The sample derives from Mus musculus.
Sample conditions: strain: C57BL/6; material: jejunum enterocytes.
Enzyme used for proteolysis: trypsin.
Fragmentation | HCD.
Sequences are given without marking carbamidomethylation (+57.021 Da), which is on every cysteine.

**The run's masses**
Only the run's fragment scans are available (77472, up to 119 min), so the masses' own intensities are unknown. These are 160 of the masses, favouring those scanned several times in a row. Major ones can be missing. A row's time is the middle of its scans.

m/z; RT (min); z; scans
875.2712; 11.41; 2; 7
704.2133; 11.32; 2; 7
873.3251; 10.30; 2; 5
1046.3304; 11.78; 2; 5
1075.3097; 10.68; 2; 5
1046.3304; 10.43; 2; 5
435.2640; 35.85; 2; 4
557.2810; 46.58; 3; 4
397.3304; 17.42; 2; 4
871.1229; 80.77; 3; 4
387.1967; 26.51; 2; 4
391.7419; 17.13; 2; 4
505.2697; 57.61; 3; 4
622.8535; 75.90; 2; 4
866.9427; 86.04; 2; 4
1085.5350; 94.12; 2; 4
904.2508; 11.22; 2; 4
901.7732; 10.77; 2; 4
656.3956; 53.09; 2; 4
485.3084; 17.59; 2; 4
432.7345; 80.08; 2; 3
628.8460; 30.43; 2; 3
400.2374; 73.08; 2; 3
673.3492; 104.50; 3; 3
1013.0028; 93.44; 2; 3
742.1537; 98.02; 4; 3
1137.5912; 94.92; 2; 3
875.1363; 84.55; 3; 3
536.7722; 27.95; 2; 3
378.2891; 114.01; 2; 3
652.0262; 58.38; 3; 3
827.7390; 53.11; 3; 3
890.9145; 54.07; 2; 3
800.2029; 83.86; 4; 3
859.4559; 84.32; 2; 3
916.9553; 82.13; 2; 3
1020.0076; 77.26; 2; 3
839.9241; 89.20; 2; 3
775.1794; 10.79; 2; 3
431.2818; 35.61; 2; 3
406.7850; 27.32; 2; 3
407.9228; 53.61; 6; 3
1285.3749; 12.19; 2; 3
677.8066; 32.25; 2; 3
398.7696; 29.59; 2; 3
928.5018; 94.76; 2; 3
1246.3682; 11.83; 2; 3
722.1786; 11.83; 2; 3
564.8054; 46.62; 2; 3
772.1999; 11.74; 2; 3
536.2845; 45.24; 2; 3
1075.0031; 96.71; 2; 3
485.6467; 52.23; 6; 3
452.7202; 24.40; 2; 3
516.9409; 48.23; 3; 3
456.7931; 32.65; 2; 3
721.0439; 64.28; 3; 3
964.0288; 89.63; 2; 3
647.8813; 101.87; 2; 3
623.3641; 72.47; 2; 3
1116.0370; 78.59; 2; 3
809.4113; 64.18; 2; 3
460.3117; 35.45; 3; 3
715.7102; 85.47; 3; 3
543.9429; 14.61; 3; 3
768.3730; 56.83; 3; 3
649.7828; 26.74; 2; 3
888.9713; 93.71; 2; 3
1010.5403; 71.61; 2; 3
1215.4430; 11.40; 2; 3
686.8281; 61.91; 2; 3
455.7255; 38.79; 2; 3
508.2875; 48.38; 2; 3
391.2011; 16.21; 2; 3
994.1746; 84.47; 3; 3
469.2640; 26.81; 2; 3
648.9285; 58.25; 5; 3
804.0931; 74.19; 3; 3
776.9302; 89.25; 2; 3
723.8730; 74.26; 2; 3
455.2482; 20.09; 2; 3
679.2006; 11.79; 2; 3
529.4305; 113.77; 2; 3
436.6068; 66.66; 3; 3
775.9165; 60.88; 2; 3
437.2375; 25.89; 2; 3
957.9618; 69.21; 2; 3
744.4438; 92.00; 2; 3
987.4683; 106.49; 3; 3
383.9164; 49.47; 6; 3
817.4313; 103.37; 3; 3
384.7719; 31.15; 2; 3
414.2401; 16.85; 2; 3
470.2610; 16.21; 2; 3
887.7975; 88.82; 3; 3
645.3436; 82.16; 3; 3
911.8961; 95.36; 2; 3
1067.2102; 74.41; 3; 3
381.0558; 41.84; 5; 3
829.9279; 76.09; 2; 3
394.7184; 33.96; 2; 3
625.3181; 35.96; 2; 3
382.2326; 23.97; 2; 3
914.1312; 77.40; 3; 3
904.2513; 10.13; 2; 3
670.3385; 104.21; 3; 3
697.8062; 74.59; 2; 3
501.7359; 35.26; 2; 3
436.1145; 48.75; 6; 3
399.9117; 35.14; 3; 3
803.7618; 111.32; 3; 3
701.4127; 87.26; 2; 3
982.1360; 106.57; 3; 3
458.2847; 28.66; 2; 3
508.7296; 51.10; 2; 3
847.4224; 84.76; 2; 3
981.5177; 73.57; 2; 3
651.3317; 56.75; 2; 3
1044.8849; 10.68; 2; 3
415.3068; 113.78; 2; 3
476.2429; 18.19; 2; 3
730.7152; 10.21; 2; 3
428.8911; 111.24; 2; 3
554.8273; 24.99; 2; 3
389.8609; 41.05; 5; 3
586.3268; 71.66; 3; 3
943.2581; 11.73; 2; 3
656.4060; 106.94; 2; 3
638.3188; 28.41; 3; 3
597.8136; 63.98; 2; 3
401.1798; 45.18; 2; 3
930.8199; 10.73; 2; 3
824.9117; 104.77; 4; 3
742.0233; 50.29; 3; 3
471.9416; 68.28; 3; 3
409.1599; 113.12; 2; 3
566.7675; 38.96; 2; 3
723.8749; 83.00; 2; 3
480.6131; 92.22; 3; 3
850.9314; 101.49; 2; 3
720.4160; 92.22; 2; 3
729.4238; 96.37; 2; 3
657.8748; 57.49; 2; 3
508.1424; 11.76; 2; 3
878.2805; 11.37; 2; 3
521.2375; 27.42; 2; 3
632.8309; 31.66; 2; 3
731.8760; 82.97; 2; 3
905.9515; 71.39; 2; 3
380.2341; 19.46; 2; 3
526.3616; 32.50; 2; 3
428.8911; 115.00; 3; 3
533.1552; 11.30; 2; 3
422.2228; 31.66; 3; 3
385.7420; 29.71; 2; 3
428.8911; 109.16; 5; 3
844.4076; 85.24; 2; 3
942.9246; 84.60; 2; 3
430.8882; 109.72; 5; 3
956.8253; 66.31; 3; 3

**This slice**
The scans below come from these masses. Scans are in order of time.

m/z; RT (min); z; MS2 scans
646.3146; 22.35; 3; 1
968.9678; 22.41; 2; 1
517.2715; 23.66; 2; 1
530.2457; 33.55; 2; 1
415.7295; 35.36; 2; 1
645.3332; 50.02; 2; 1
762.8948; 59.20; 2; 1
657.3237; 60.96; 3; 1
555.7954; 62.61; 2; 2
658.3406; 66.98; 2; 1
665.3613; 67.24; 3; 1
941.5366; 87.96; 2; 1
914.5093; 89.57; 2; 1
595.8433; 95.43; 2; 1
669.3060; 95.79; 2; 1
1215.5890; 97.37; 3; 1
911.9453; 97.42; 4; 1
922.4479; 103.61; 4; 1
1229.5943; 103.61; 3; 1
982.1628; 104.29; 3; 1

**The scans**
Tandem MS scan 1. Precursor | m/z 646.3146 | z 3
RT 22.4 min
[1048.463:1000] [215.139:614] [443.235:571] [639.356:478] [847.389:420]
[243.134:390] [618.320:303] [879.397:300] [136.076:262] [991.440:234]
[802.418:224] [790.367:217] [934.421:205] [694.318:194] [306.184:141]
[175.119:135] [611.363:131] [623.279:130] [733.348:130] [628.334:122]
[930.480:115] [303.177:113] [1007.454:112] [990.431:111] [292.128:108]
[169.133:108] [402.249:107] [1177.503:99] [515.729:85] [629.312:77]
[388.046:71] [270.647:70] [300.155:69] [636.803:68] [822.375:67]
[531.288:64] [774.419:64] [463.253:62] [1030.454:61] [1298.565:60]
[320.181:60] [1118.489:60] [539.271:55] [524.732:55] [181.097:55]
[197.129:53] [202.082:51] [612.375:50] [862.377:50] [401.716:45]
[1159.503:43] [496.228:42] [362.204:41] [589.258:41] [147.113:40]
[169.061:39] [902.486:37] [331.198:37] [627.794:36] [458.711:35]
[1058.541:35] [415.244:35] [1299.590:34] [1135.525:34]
Marked peaks:
- y1+, 147.113
- y3+, 362.204
- y4+, 463.253
- y5+, 623.279
- y6+, 694.318
- y7+, 822.375
- y8+, 879.397
- y9+, 1007.454
- y10+, 1135.525
- y11+, 1298.565
- b4+, 443.235
- b5++, 270.647
- b6+, 639.356
- b6++, 320.181
- b7+, 802.418
- b7++, 401.716
- b8+, 930.480
- b9+, 1058.541
- y8-NH3+, 862.377
- y9-NH3+, 990.431
- y10-NH3+, 1118.489
- a4+, 415.244
- a6+, 611.363
- a7+, 774.419
- a8+, 902.486
- imm(Y), 136.076
Top candidate: RASQPVYQQGQACTNTK (prob. 0.99)

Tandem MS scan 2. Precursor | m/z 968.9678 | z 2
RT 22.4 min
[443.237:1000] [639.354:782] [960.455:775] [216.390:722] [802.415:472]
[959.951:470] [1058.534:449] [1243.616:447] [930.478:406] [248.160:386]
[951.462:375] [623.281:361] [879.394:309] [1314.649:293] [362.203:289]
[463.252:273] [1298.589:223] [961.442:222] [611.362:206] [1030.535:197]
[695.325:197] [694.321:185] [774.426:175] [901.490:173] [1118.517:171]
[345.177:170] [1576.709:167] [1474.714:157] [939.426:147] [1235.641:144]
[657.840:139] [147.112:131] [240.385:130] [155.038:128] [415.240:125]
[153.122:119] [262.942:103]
Same neutral mass as scan 1, at another charge and at about the same time. Recurring here: that scan's b9+, y1+, y3+, y4+, y5+, y6+, y8+ and y11+.
Marked peaks:
- y1+, 147.112
- y2+, 248.160
- y3+, 362.203
- y4+, 463.252
- y5+, 623.281
- y6+, 694.321
- y8+, 879.394
- y11+, 1298.589
- b4+, 443.237
- b6+, 639.354
- b7+, 802.415
- b8+, 930.478
- b9+, 1058.534
- b11+, 1243.616
- b12+, 1314.649
- b12++, 657.840
- y3-NH3+, 345.177
- a4+, 415.240
- a6+, 611.362
- a7+, 774.426
- a9+, 1030.535
- precursor-H2O++, 959.951
- precursor-NH3++, 960.455
Top candidate: RASQPVYQQGQACTNTK (prob. 0.99)

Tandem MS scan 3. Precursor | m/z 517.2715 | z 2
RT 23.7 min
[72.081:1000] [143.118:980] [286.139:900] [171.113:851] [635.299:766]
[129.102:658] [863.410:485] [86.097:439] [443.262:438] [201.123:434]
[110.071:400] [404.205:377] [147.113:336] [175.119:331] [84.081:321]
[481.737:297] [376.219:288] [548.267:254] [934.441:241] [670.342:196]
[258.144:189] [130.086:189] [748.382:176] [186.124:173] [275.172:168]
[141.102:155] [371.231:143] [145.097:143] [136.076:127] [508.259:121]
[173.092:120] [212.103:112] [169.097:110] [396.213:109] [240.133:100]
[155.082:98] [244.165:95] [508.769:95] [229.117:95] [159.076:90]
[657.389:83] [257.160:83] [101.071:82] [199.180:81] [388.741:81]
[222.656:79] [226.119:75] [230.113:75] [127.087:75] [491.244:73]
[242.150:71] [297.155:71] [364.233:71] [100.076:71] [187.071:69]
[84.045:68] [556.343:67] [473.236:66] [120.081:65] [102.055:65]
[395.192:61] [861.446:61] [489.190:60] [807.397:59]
Marked peaks:
- y1+, 147.113
- y2+, 275.172
- y4+, 443.262
- y5+, 556.343
- y6+, 657.389
- y8+, 861.446
- b2+, 173.092
- b3+, 230.113
- y1-H2O+, 129.102
- y1-NH3+, 130.086
- y2-H2O+, 257.160
- y2-NH3+, 258.144
- y9-NH3++, 473.236
- b2-H2O+, 155.082
- b3-H2O+, 212.103
- a2+, 145.097
- precursor-H2O++, 508.259
- imm(Q-NH3), 84.045
- imm(K-NH3), 84.081
- imm(L/I), 86.097
- imm(Q), 101.071
Top candidate: ATGM[Oxidation]TLPAQK (prob. 0.99)

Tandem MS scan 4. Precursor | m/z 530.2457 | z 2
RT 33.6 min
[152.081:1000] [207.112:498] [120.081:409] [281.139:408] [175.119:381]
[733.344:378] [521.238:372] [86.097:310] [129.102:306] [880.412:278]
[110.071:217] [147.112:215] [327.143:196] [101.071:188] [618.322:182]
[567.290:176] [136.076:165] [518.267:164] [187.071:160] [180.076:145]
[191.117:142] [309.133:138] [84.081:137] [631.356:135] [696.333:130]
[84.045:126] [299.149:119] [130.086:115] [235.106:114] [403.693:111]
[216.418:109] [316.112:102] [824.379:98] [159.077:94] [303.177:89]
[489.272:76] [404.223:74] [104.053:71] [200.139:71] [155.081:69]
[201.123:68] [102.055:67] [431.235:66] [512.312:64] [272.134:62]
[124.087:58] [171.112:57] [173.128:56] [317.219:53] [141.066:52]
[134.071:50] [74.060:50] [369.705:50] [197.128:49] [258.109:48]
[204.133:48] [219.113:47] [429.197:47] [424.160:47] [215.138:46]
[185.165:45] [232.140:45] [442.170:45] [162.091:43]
Marked peaks:
- y1+, 175.119
- y4+, 489.272
- y5+, 618.322
- y6+, 733.344
- y7+, 880.412
- b1+, 180.076
- b2+, 327.143
- b3+, 442.170
- y2-NH3+, 272.134
- b2-H2O+, 309.133
- b3-H2O+, 424.160
- a1+, 152.081
- a2+, 299.149
- precursor-H2O++, 521.238
- int. TV-CO, 173.128
- int. TV, 201.123
- imm(T), 74.060
- imm(E-H2O), 84.045
- imm(E), 102.055
- imm(H), 110.071
- imm(F), 120.081
Top candidate: [Acetyl]-HFDETVNR (prob. 0.85); alternatively anything else (prob. 0.15)

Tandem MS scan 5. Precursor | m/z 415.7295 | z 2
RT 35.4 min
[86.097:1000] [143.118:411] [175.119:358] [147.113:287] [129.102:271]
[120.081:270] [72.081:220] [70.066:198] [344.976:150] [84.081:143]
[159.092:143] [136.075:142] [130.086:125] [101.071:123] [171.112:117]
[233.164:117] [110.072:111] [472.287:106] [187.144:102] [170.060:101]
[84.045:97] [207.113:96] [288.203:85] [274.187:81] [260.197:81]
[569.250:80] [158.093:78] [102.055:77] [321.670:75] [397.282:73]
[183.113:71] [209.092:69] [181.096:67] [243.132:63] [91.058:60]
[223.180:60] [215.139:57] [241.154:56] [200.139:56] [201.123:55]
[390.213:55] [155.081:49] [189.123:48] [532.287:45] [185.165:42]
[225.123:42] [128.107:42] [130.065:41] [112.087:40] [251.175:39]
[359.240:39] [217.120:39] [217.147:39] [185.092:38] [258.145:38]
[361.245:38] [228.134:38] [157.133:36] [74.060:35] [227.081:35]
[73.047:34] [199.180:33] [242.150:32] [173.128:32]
Marked peaks:
- y1+, 147.113
- y3+, 390.213
- y5+, 532.287
- b2+, 171.112
- y1-H2O+, 129.102
- y1-NH3+, 130.086
- a2+, 143.118
- imm(Q-NH3), 84.045
- imm(K-NH3), 84.081
- imm(L/I), 86.097
- imm(Q), 101.071
- imm(W), 159.092
Top candidate: GLQAAGWK (prob. 0.95)

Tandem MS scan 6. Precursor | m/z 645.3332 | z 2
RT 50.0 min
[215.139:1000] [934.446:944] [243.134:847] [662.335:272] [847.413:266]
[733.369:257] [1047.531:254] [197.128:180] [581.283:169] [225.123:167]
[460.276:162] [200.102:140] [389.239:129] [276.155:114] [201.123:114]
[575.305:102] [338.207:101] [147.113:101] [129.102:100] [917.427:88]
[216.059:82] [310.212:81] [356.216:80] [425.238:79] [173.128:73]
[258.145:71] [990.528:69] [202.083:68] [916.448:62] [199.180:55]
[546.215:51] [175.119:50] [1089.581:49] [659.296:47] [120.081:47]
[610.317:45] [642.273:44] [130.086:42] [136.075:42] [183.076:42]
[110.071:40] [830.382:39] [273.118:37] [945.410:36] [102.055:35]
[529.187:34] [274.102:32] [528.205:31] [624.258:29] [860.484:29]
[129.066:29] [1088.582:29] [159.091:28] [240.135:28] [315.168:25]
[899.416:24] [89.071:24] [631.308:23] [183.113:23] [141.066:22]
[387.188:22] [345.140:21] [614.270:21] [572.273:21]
Marked peaks:
- y1+, 147.113
- y2+, 276.155
- y3+, 389.239
- y4+, 460.276
- y5+, 575.305
- y6+, 662.335
- y7+, 733.369
- y8+, 847.413
- y9+, 934.446
- y10+, 1047.531
- b2+, 243.134
- b3+, 356.216
- b8+, 830.382
- y1-H2O+, 129.102
- y1-NH3+, 130.086
- y2-H2O+, 258.145
- y9-NH3+, 917.427
- b2-H2O+, 225.123
- b3-H2O+, 338.207
- b4-H2O+, 425.238
- b6-H2O+, 610.317
- a1+, 102.055
- a2+, 215.139
- int. IS-CO, 173.128
- int. IS-H2O, 183.113
- int. IS, 201.123
- int. SN, 202.083
- int. SNA, 273.118
- int. ASD, 274.102
- int. ISN, 315.168
- int. ASDA, 345.140
- int. SDAL, 387.188
Top candidate: ELISNASDALEK (prob. 0.99)

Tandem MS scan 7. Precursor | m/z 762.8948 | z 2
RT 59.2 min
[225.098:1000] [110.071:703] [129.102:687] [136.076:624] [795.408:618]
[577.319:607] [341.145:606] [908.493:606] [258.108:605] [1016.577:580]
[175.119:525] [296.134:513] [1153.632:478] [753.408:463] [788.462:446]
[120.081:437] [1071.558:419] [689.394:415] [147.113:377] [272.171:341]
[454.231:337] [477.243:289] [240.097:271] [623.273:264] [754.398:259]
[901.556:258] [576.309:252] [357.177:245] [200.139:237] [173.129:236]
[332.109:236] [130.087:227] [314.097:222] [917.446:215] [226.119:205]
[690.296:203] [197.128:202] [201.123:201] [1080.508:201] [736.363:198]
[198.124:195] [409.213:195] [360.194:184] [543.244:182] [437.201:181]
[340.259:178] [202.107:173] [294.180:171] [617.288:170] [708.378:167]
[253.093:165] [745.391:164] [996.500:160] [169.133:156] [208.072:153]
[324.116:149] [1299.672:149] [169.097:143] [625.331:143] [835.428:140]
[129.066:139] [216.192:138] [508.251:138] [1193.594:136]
Marked peaks:
- y1+, 175.119
- y2+, 272.171
- y6+, 708.378
- y7+, 795.408
- y8+, 908.493
- y9+, 1071.558
- y11+, 1299.672
- b2+, 226.119
- b3+, 341.145
- b4+, 454.231
- b5+, 617.288
- b3-NH3+, 324.116
- b4-NH3+, 437.201
- a2+, 198.124
- imm(H), 110.071
- imm(Y), 136.076
Top candidate: [Delta:H(2)C(2)]-QADLYISEGLHPR (prob. 0.80); alternatively anything else (prob. 0.20)

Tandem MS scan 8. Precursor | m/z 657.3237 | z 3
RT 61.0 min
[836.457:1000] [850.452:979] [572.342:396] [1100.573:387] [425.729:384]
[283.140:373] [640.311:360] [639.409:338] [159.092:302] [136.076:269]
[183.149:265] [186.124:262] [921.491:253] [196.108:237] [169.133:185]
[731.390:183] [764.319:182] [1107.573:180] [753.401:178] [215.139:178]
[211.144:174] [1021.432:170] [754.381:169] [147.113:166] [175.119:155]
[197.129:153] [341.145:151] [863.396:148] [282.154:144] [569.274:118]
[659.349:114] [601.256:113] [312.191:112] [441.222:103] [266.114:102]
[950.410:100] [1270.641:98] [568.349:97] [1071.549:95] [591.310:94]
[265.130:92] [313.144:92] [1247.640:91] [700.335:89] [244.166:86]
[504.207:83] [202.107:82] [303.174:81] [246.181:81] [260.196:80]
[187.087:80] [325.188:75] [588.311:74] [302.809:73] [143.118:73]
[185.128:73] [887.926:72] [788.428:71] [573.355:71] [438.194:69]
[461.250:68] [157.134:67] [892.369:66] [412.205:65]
Marked peaks:
- y1+, 175.119
- y3+, 441.222
- y4+, 569.274
- y5+, 640.311
- y6+, 753.401
- y7+, 850.452
- y7++, 425.729
- y8+, 921.491
- y8++, 461.250
- y9+, 1107.573
- y10+, 1270.641
- b2+, 197.129
- b6+, 700.335
- b7+, 863.396
- a2+, 169.133
- int. PDQ, 341.145
- int. PDQY, 504.207
- imm(Y), 136.076
- imm(W), 159.092
Top candidate: VPPDQYYWAPLAQHER (prob. 0.99)

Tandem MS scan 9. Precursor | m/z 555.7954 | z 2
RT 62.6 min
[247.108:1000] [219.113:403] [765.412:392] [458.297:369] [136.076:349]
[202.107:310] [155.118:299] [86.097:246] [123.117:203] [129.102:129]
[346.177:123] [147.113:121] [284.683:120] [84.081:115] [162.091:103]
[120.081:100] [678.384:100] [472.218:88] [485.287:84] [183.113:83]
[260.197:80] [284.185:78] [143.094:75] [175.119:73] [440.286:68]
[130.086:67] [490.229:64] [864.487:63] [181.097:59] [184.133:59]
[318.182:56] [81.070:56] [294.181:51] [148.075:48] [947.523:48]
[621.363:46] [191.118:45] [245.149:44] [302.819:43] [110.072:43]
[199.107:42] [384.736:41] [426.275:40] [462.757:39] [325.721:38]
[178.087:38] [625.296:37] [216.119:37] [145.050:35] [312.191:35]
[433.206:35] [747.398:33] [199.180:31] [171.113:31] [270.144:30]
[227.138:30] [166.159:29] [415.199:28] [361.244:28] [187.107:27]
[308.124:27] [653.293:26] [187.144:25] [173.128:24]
Marked peaks:
- y1+, 147.113
- y2+, 260.197
- y3+, 361.244
- y4+, 458.297
- y5+, 621.363
- y6+, 678.384
- y7+, 765.412
- y8+, 864.487
- b2+, 247.108
- b3+, 346.177
- b4+, 433.206
- b5+, 490.229
- b6+, 653.293
- y1-H2O+, 129.102
- y1-NH3+, 130.086
- y4-H2O+, 440.286
- y7-H2O+, 747.398
- b4-H2O+, 415.199
- b5-H2O+, 472.218
- a1+, 162.091
- a2+, 219.113
- a3+, 318.182
- a6+, 625.296
- int. PT-CO, 171.113
- int. PT-H2O, 181.097
- int. VS, 187.107
- int. PT, 199.107
- int. PTL-H2O, 294.181
- int. SGY, 308.124
- int. PTL, 312.191
- imm(K-NH3), 84.081
- imm(L/I), 86.097
- imm(Y), 136.076
Top candidate: [Delta:H(2)C(2)]-YGVSGYPTLK (prob. 0.80); alternatively anything else (prob. 0.20)

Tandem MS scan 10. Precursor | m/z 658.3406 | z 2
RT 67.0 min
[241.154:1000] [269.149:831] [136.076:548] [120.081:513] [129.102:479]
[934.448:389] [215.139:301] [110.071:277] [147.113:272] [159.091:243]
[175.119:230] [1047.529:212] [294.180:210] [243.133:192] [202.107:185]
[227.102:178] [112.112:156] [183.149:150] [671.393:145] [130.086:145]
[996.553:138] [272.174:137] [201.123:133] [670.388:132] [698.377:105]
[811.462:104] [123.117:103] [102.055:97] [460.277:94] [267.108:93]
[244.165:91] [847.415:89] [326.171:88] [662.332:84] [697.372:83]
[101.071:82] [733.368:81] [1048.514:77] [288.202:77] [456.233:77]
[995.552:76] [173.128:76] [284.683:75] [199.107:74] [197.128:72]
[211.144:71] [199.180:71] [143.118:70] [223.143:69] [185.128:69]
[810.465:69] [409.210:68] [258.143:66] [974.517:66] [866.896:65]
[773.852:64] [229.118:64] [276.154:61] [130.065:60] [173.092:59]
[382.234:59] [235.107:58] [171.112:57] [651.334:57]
Compared with scan 6, the neutral mass is about 26.01 Da heavier. Recurring here: scan 6's y1+, y2+, y4+, y6+, y7+, y8+, y9+ and y10+. Moved by the same mass: scan 6's b2+ to 269.149, b3+ to 382.234.
Marked peaks:
- y1+, 147.113
- y2+, 276.154
- y4+, 460.277
- y6+, 662.332
- y7+, 733.368
- y8+, 847.415
- y9+, 934.448
- y10+, 1047.529
- b2+, 269.149
- b3+, 382.234
- y1-H2O+, 129.102
- y1-NH3+, 130.086
- y2-H2O+, 258.143
- a2+, 241.154
- imm(E), 102.055
Top candidate: [Delta:H(2)C(2)]-ELISNASDALEK (prob. 0.85); alternatively anything else (prob. 0.15)

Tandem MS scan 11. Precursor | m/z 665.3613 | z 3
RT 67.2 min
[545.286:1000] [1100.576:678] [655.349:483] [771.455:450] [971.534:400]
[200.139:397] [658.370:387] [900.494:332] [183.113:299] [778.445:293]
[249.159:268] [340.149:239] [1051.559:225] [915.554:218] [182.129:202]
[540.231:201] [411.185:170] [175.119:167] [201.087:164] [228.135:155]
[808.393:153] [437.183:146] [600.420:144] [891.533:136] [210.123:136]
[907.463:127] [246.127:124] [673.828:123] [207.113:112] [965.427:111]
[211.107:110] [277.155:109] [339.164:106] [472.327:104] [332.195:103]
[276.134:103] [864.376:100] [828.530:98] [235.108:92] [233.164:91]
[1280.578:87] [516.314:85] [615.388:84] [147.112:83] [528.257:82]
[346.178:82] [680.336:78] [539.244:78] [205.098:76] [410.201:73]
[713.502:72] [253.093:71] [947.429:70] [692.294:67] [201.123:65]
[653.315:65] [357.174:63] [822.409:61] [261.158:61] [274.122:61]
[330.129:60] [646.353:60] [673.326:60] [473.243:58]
Marked peaks:
- y1+, 175.119
- y4+, 472.327
- y5+, 600.420
- y6+, 713.502
- y7+, 828.530
- y8+, 915.554
- b5+, 692.294
- b7+, 864.376
- b8+, 965.427
- b11+, 1280.578
- b8-H2O+, 947.429
Top candidate: QRDYETATLSDIKALIR with an M+1 precursor (prob. 0.90)

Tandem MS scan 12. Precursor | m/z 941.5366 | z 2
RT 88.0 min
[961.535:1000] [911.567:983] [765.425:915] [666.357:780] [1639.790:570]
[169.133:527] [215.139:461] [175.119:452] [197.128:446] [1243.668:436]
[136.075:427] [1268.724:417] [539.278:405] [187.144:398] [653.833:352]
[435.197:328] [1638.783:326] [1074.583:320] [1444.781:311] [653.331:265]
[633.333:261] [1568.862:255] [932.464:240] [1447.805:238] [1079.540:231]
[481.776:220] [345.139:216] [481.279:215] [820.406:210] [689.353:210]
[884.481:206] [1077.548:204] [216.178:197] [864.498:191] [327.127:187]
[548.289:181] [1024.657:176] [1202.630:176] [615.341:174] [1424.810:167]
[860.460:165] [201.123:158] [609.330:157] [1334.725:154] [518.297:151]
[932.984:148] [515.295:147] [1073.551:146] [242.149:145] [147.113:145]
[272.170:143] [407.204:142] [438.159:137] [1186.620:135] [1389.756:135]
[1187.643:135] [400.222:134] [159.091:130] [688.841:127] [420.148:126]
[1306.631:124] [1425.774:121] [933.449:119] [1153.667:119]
Marked peaks:
- y1+, 175.119
- y8+, 911.567
- y9+, 1024.657
- y11+, 1268.724
- y13+, 1424.810
- y15+, 1568.862
- b2+, 215.139
- b2-H2O+, 197.128
- a2+, 187.144
Top candidate: TLVGSGVDELPSNILLVR (prob. 0.90)

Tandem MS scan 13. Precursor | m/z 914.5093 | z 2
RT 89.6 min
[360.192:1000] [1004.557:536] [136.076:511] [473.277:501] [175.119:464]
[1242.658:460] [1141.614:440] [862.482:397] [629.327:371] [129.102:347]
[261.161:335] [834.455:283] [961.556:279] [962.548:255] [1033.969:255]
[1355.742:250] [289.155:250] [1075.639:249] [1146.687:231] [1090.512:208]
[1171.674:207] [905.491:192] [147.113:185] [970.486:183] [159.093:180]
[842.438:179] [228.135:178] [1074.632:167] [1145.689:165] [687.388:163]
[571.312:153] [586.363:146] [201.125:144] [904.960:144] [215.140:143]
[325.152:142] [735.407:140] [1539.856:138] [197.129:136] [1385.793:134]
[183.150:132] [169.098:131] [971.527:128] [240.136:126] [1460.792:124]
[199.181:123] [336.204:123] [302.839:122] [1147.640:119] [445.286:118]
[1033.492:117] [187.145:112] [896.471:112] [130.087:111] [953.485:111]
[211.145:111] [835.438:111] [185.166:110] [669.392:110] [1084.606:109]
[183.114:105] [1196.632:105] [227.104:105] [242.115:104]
Marked peaks:
- y1+, 175.119
- y7+, 687.388
- y8+, 834.455
- y10+, 1004.557
- y11+, 1141.614
- y11++, 571.312
- y12+, 1242.658
- y13+, 1355.742
- y15+, 1539.856
- b2+, 289.155
- b3+, 360.192
- b4+, 473.277
- b5+, 586.363
- b6-H2O+, 669.392
- a2+, 261.161
- int. PA, 169.098
- int. IS-H2O, 183.114
- int. LT-CO, 187.145
- int. LT-H2O, 197.129
- int. IS, 201.125
- int. LT, 215.140
- int. SGP, 242.115
- imm(Y), 136.076
Top candidate: [Delta:H(2)C(2)]-VYAILTHGIFSGPAISR (prob. 0.85); alternatively anything else (prob. 0.15)

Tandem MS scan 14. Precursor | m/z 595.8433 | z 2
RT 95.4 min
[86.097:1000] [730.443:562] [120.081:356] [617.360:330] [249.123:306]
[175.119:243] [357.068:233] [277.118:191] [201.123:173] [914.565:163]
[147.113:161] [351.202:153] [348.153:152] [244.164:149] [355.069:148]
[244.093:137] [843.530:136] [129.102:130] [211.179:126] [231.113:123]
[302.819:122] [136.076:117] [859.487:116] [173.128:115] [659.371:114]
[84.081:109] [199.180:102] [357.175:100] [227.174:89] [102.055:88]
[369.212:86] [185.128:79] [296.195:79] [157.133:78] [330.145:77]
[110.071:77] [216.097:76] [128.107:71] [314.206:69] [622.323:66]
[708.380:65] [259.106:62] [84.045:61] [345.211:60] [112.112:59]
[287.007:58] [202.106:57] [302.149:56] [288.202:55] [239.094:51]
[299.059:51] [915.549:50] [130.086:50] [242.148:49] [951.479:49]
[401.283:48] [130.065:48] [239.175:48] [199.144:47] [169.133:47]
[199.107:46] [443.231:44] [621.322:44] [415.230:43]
Marked peaks:
- y1+, 175.119
- y2+, 288.202
- y3+, 401.283
- y5+, 617.360
- y6+, 730.443
- y7+, 843.530
- y8+, 914.565
- b2+, 277.118
- b3+, 348.153
- b2-H2O+, 259.106
- b3-H2O+, 330.145
- b4-H2O+, 443.231
- a1+, 102.055
- a2+, 249.123
- int. AI-CO, 157.133
- int. LS-CO, 173.128
- int. AI, 185.128
- int. IL-CO, 199.180
- int. LS, 201.123
- int. IL, 227.174
- int. ILS-H2O, 296.195
- int. ILS, 314.206
- imm(E-H2O), 84.045
- imm(L/I), 86.097
- imm(F), 120.081
Top candidate: EFAILSELLR (prob. 0.99)
Apparently also in the isolation window: NEILDEVISLSQVTPK, charge 3, m/z 595.66; its peaks: y1+ 147.113, b2+ 244.093, y2+ 244.164, y3+ 345.211, b3+ 357.175, y6+ 659.371, y8+ 859.487

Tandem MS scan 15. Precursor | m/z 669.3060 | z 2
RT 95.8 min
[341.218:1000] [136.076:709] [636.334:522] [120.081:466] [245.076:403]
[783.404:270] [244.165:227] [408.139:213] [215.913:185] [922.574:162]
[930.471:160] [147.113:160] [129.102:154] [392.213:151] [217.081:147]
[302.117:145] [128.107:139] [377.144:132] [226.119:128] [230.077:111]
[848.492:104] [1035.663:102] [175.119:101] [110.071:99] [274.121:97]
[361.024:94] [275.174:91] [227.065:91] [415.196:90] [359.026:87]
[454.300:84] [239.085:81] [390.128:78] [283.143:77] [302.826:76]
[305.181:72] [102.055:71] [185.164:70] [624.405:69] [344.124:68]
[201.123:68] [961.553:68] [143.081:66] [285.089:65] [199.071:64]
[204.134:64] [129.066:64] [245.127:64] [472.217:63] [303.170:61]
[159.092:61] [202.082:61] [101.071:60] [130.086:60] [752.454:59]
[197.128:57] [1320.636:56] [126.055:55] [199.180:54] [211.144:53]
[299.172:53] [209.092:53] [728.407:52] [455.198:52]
Marked peaks:
- y1+, 147.113
- y2+, 204.134
- y3+, 305.181
- y4+, 392.213
- y6+, 636.334
- y7+, 783.404
- y8+, 930.471
- b2+, 245.076
- b3+, 408.139
- y1-H2O+, 129.102
- y1-NH3+, 130.086
- b2-H2O+, 227.065
- b3-H2O+, 390.128
- a1+, 102.055
- a2+, 217.081
- int. FP, 245.127
- imm(F), 120.081
- imm(Y), 136.076
Top candidate: [Acetyl]-SDYFFPFSTGK (prob. 0.80); alternatively anything else (prob. 0.20)

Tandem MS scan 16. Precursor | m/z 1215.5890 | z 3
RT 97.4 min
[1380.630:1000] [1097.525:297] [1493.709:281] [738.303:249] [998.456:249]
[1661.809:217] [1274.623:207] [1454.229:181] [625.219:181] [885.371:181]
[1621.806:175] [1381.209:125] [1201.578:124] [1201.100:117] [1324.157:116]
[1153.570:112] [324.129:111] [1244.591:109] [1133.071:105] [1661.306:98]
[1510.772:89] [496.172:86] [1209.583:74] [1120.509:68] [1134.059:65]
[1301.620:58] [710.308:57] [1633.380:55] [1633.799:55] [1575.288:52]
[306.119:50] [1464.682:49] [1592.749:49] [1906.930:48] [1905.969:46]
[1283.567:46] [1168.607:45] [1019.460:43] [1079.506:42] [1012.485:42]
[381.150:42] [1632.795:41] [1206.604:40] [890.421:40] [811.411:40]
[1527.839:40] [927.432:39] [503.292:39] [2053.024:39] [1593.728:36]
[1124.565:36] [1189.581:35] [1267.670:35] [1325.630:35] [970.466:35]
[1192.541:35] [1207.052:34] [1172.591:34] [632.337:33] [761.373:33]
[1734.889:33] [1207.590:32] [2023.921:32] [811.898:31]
Marked peaks:
- y4+, 503.292
- y5+, 632.337
- y6+, 761.373
- y7+, 890.421
- y8+, 1019.460
- y9+, 1120.509
- y10+, 1283.567
- y11+, 1380.630
- y12+, 1493.709
- y13+, 1621.806
- y13++, 811.411
- y14+, 1734.889
- y16+, 1905.969
- y17+, 2053.024
- y19++, 1172.591
- y20++, 1201.100
- y21++, 1274.623
- y22++, 1324.157
- y24++, 1454.229
- y25++, 1510.772
- y26++, 1575.288
- y27++, 1632.795
- y28++, 1661.306
- y29+++, 1153.570
- b3+, 324.129
- b4+, 381.150
- b5+, 496.172
- b6+, 625.219
- b7+, 738.303
- b8+, 885.371
- b9+, 998.456
- b10+, 1097.525
- b11+, 1244.591
- b12+, 1301.620
- b13+, 1464.682
- b14+, 1592.749
- b18+, 2023.921
- b18++, 1012.485
- b20++, 1133.071
- b3-H2O+, 306.119
- b10-H2O+, 1079.506
- b20-NH3++, 1124.565
- a7+, 710.308
- a9+, 970.466
- precursor-H2O+++, 1209.583
- y28++ isotope, 1661.809
Top candidate: ADHGDEIFLVFGYQFGNIKLPYTEEEEQLSR (prob. 0.99)

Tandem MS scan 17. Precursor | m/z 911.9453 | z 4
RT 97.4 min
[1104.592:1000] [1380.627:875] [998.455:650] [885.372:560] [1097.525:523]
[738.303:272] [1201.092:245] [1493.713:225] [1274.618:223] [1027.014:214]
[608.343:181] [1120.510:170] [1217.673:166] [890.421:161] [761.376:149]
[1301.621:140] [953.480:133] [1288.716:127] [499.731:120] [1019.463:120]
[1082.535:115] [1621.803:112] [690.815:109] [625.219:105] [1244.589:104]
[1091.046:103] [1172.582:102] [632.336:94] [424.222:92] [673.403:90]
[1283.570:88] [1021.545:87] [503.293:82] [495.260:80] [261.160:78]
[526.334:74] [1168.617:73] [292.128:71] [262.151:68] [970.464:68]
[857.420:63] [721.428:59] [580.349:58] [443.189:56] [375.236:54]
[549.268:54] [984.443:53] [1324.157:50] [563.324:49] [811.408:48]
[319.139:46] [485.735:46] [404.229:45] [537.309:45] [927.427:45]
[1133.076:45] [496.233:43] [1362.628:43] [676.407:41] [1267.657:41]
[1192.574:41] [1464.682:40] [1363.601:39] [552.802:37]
Same neutral mass as scan 16, at another charge and at about the same time. The peaks in common include scan 16's y11+, y12+, y13+, y13++, y19++, y20++, y21++ and y22++.
Marked peaks:
- y2+, 262.151
- y3+, 375.236
- y4+, 503.293
- y5+, 632.336
- y6+, 761.376
- y7+, 890.421
- y8+, 1019.463
- y9+, 1120.510
- y10+, 1283.570
- y11+, 1380.627
- y11++, 690.815
- y12+, 1493.713
- y13+, 1621.803
- y13++, 811.408
- y16++, 953.480
- y17++, 1027.014
- y18++, 1091.046
- y19++, 1172.582
- y20++, 1201.092
- y21++, 1274.618
- y22++, 1324.157
- b6+, 625.219
- b7+, 738.303
- b8+, 885.372
- b8++, 443.189
- b9+, 998.455
- b9++, 499.731
- b10+, 1097.525
- b10++, 549.268
- b11+, 1244.589
- b12+, 1301.621
- b13+, 1464.682
- b20++, 1133.076
- y11-H2O+, 1362.628
- y11-NH3+, 1363.601
- y18-NH3++, 1082.535
- y20-NH3++, 1192.574
- a9+, 970.464
- int. IF, 261.160
- int. YQ, 292.128
- int. FGN, 319.139
Top candidate: ADHGDEIFLVFGYQFGNIKLPYTEEEEQLSR (prob. 0.99)

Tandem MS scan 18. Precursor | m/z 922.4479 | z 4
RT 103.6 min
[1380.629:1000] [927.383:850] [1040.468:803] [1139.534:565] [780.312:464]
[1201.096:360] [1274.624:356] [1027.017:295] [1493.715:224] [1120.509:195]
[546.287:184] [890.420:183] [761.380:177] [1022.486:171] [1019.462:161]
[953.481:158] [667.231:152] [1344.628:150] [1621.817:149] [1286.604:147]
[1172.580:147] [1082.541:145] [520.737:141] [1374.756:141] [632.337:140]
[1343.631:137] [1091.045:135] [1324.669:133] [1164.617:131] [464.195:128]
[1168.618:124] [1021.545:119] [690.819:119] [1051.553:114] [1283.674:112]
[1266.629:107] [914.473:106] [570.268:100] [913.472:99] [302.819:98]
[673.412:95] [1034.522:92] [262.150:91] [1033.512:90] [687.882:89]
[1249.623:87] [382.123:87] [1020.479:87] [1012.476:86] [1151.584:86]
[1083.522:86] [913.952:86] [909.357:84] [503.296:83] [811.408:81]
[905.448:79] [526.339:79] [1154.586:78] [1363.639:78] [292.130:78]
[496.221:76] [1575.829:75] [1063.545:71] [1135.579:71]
Marked peaks: no assignments
Top candidate: no peptide assigned

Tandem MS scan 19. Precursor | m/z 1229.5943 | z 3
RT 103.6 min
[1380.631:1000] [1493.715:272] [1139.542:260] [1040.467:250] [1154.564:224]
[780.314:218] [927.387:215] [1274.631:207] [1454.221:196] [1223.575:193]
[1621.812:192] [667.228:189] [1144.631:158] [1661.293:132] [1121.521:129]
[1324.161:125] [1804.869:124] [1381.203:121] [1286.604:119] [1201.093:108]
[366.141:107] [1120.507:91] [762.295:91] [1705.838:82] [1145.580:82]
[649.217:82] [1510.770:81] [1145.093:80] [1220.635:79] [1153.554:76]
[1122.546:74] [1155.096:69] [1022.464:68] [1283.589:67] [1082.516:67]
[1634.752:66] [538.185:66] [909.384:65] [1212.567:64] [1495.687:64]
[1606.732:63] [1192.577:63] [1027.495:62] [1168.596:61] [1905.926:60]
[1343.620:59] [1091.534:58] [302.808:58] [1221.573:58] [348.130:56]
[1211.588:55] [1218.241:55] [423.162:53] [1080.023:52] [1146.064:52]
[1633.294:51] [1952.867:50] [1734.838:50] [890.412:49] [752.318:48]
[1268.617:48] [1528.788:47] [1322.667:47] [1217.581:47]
Relative to scan 17, the neutral mass is about 42.01 Da heavier. The peaks in common include that scan's y9+, y10+, y11+, y12+, y13+, y20++, y21++ and y22++. Shifted by that mass: that scan's b6+ to 667.228, b7+ to 780.314, b8+ to 927.387, b9+ to 1040.467, b10+ to 1139.542.
Marked peaks:
- y7+, 890.412
- y9+, 1120.507
- y10+, 1283.589
- y11+, 1380.631
- y12+, 1493.715
- y13+, 1621.812
- y16+, 1905.926
- y20++, 1201.093
- y21++, 1274.631
- y22++, 1324.161
- y24++, 1454.221
- y25++, 1510.770
- y28++, 1661.293
- b3+, 366.141
- b4+, 423.162
- b5+, 538.185
- b6+, 667.228
- b7+, 780.314
- b8+, 927.387
- b9+, 1040.467
- b10+, 1139.542
- b11+, 1286.604
- b12+, 1343.620
- b14+, 1634.752
- b17+, 1952.867
- y18-NH3++, 1082.516
- y20-NH3++, 1192.577
- b3-H2O+, 348.130
- b6-H2O+, 649.217
- b7-H2O+, 762.295
- b8-H2O+, 909.384
- b9-H2O+, 1022.464
- b10-H2O+, 1121.521
- b11-H2O+, 1268.617
- b20-H2O++, 1145.093
- b20-NH3++, 1145.580
- a7+, 752.318
- precursor-H2O+++, 1223.575
Top candidate: [Acetyl]-ADHGDEIFLVFGYQFGNIKLPYTEEEEQLSR (prob. 0.85); alternatively anything else (prob. 0.15)

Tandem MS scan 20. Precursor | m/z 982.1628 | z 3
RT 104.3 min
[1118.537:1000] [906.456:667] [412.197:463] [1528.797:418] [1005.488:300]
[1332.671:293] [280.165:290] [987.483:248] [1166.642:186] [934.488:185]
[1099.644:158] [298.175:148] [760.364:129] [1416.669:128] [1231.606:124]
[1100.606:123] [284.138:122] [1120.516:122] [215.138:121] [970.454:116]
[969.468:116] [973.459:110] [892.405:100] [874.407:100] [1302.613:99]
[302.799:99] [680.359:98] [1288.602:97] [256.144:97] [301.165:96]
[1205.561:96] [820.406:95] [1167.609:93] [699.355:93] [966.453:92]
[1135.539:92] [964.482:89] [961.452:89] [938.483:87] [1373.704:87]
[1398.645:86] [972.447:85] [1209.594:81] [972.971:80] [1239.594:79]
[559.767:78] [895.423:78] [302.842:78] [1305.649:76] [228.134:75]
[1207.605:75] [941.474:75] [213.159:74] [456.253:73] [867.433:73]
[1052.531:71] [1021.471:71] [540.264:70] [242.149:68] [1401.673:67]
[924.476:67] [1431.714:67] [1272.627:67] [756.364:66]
Marked peaks:
- y6+, 680.359
- y8+, 906.456
- y9+, 1021.471
- y10+, 1118.537
- y10++, 559.767
- y11+, 1231.606
- y12+, 1332.671
- y13+, 1431.714
- y14+, 1528.797
- b2+, 213.159
- b9+, 892.405
- b10+, 1005.488
- b12+, 1288.602
- b13+, 1416.669
- y15-NH3++, 820.406
- b9-H2O+, 874.407
- b10-H2O+, 987.483
- b13-H2O+, 1398.645
- int. TL, 215.138
- int. PW-CO, 256.144
- int. PVT-H2O, 280.165
- int. PW, 284.138
- int. PVT, 298.175
- int. PWQ, 412.197
Top candidate: LVGSTADM[Oxidation]TLPWQPVTLPDPEGFLTDK (prob. 0.90)

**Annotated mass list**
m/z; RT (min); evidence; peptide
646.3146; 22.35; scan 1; RASQPVYQQGQACTNTK
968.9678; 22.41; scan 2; RASQPVYQQGQACTNTK
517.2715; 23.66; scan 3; ATGM[Oxidation]TLPAQK
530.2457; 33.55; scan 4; [Acetyl]-HFDETVNR
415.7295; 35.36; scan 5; GLQAAGWK
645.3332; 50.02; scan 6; ELISNASDALEK
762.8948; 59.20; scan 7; [Delta:H(2)C(2)]-QADLYISEGLHPR (uncertain)
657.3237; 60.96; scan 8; VPPDQYYWAPLAQHER
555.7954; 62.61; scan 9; [Delta:H(2)C(2)]-YGVSGYPTLK (uncertain)
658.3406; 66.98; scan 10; [Delta:H(2)C(2)]-ELISNASDALEK
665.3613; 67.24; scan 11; QRDYETATLSDIKALIR with an M+1 precursor
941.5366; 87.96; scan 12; TLVGSGVDELPSNILLVR
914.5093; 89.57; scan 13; [Delta:H(2)C(2)]-VYAILTHGIFSGPAISR
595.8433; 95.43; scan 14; EFAILSELLR
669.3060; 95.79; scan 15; [Acetyl]-SDYFFPFSTGK (uncertain)
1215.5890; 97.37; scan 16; ADHGDEIFLVFGYQFGNIKLPYTEEEEQLSR
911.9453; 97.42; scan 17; ADHGDEIFLVFGYQFGNIKLPYTEEEEQLSR
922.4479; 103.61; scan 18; not assigned
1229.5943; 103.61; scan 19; [Acetyl]-ADHGDEIFLVFGYQFGNIKLPYTEEEEQLSR
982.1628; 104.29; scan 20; LVGSTADM[Oxidation]TLPWQPVTLPDPEGFLTDK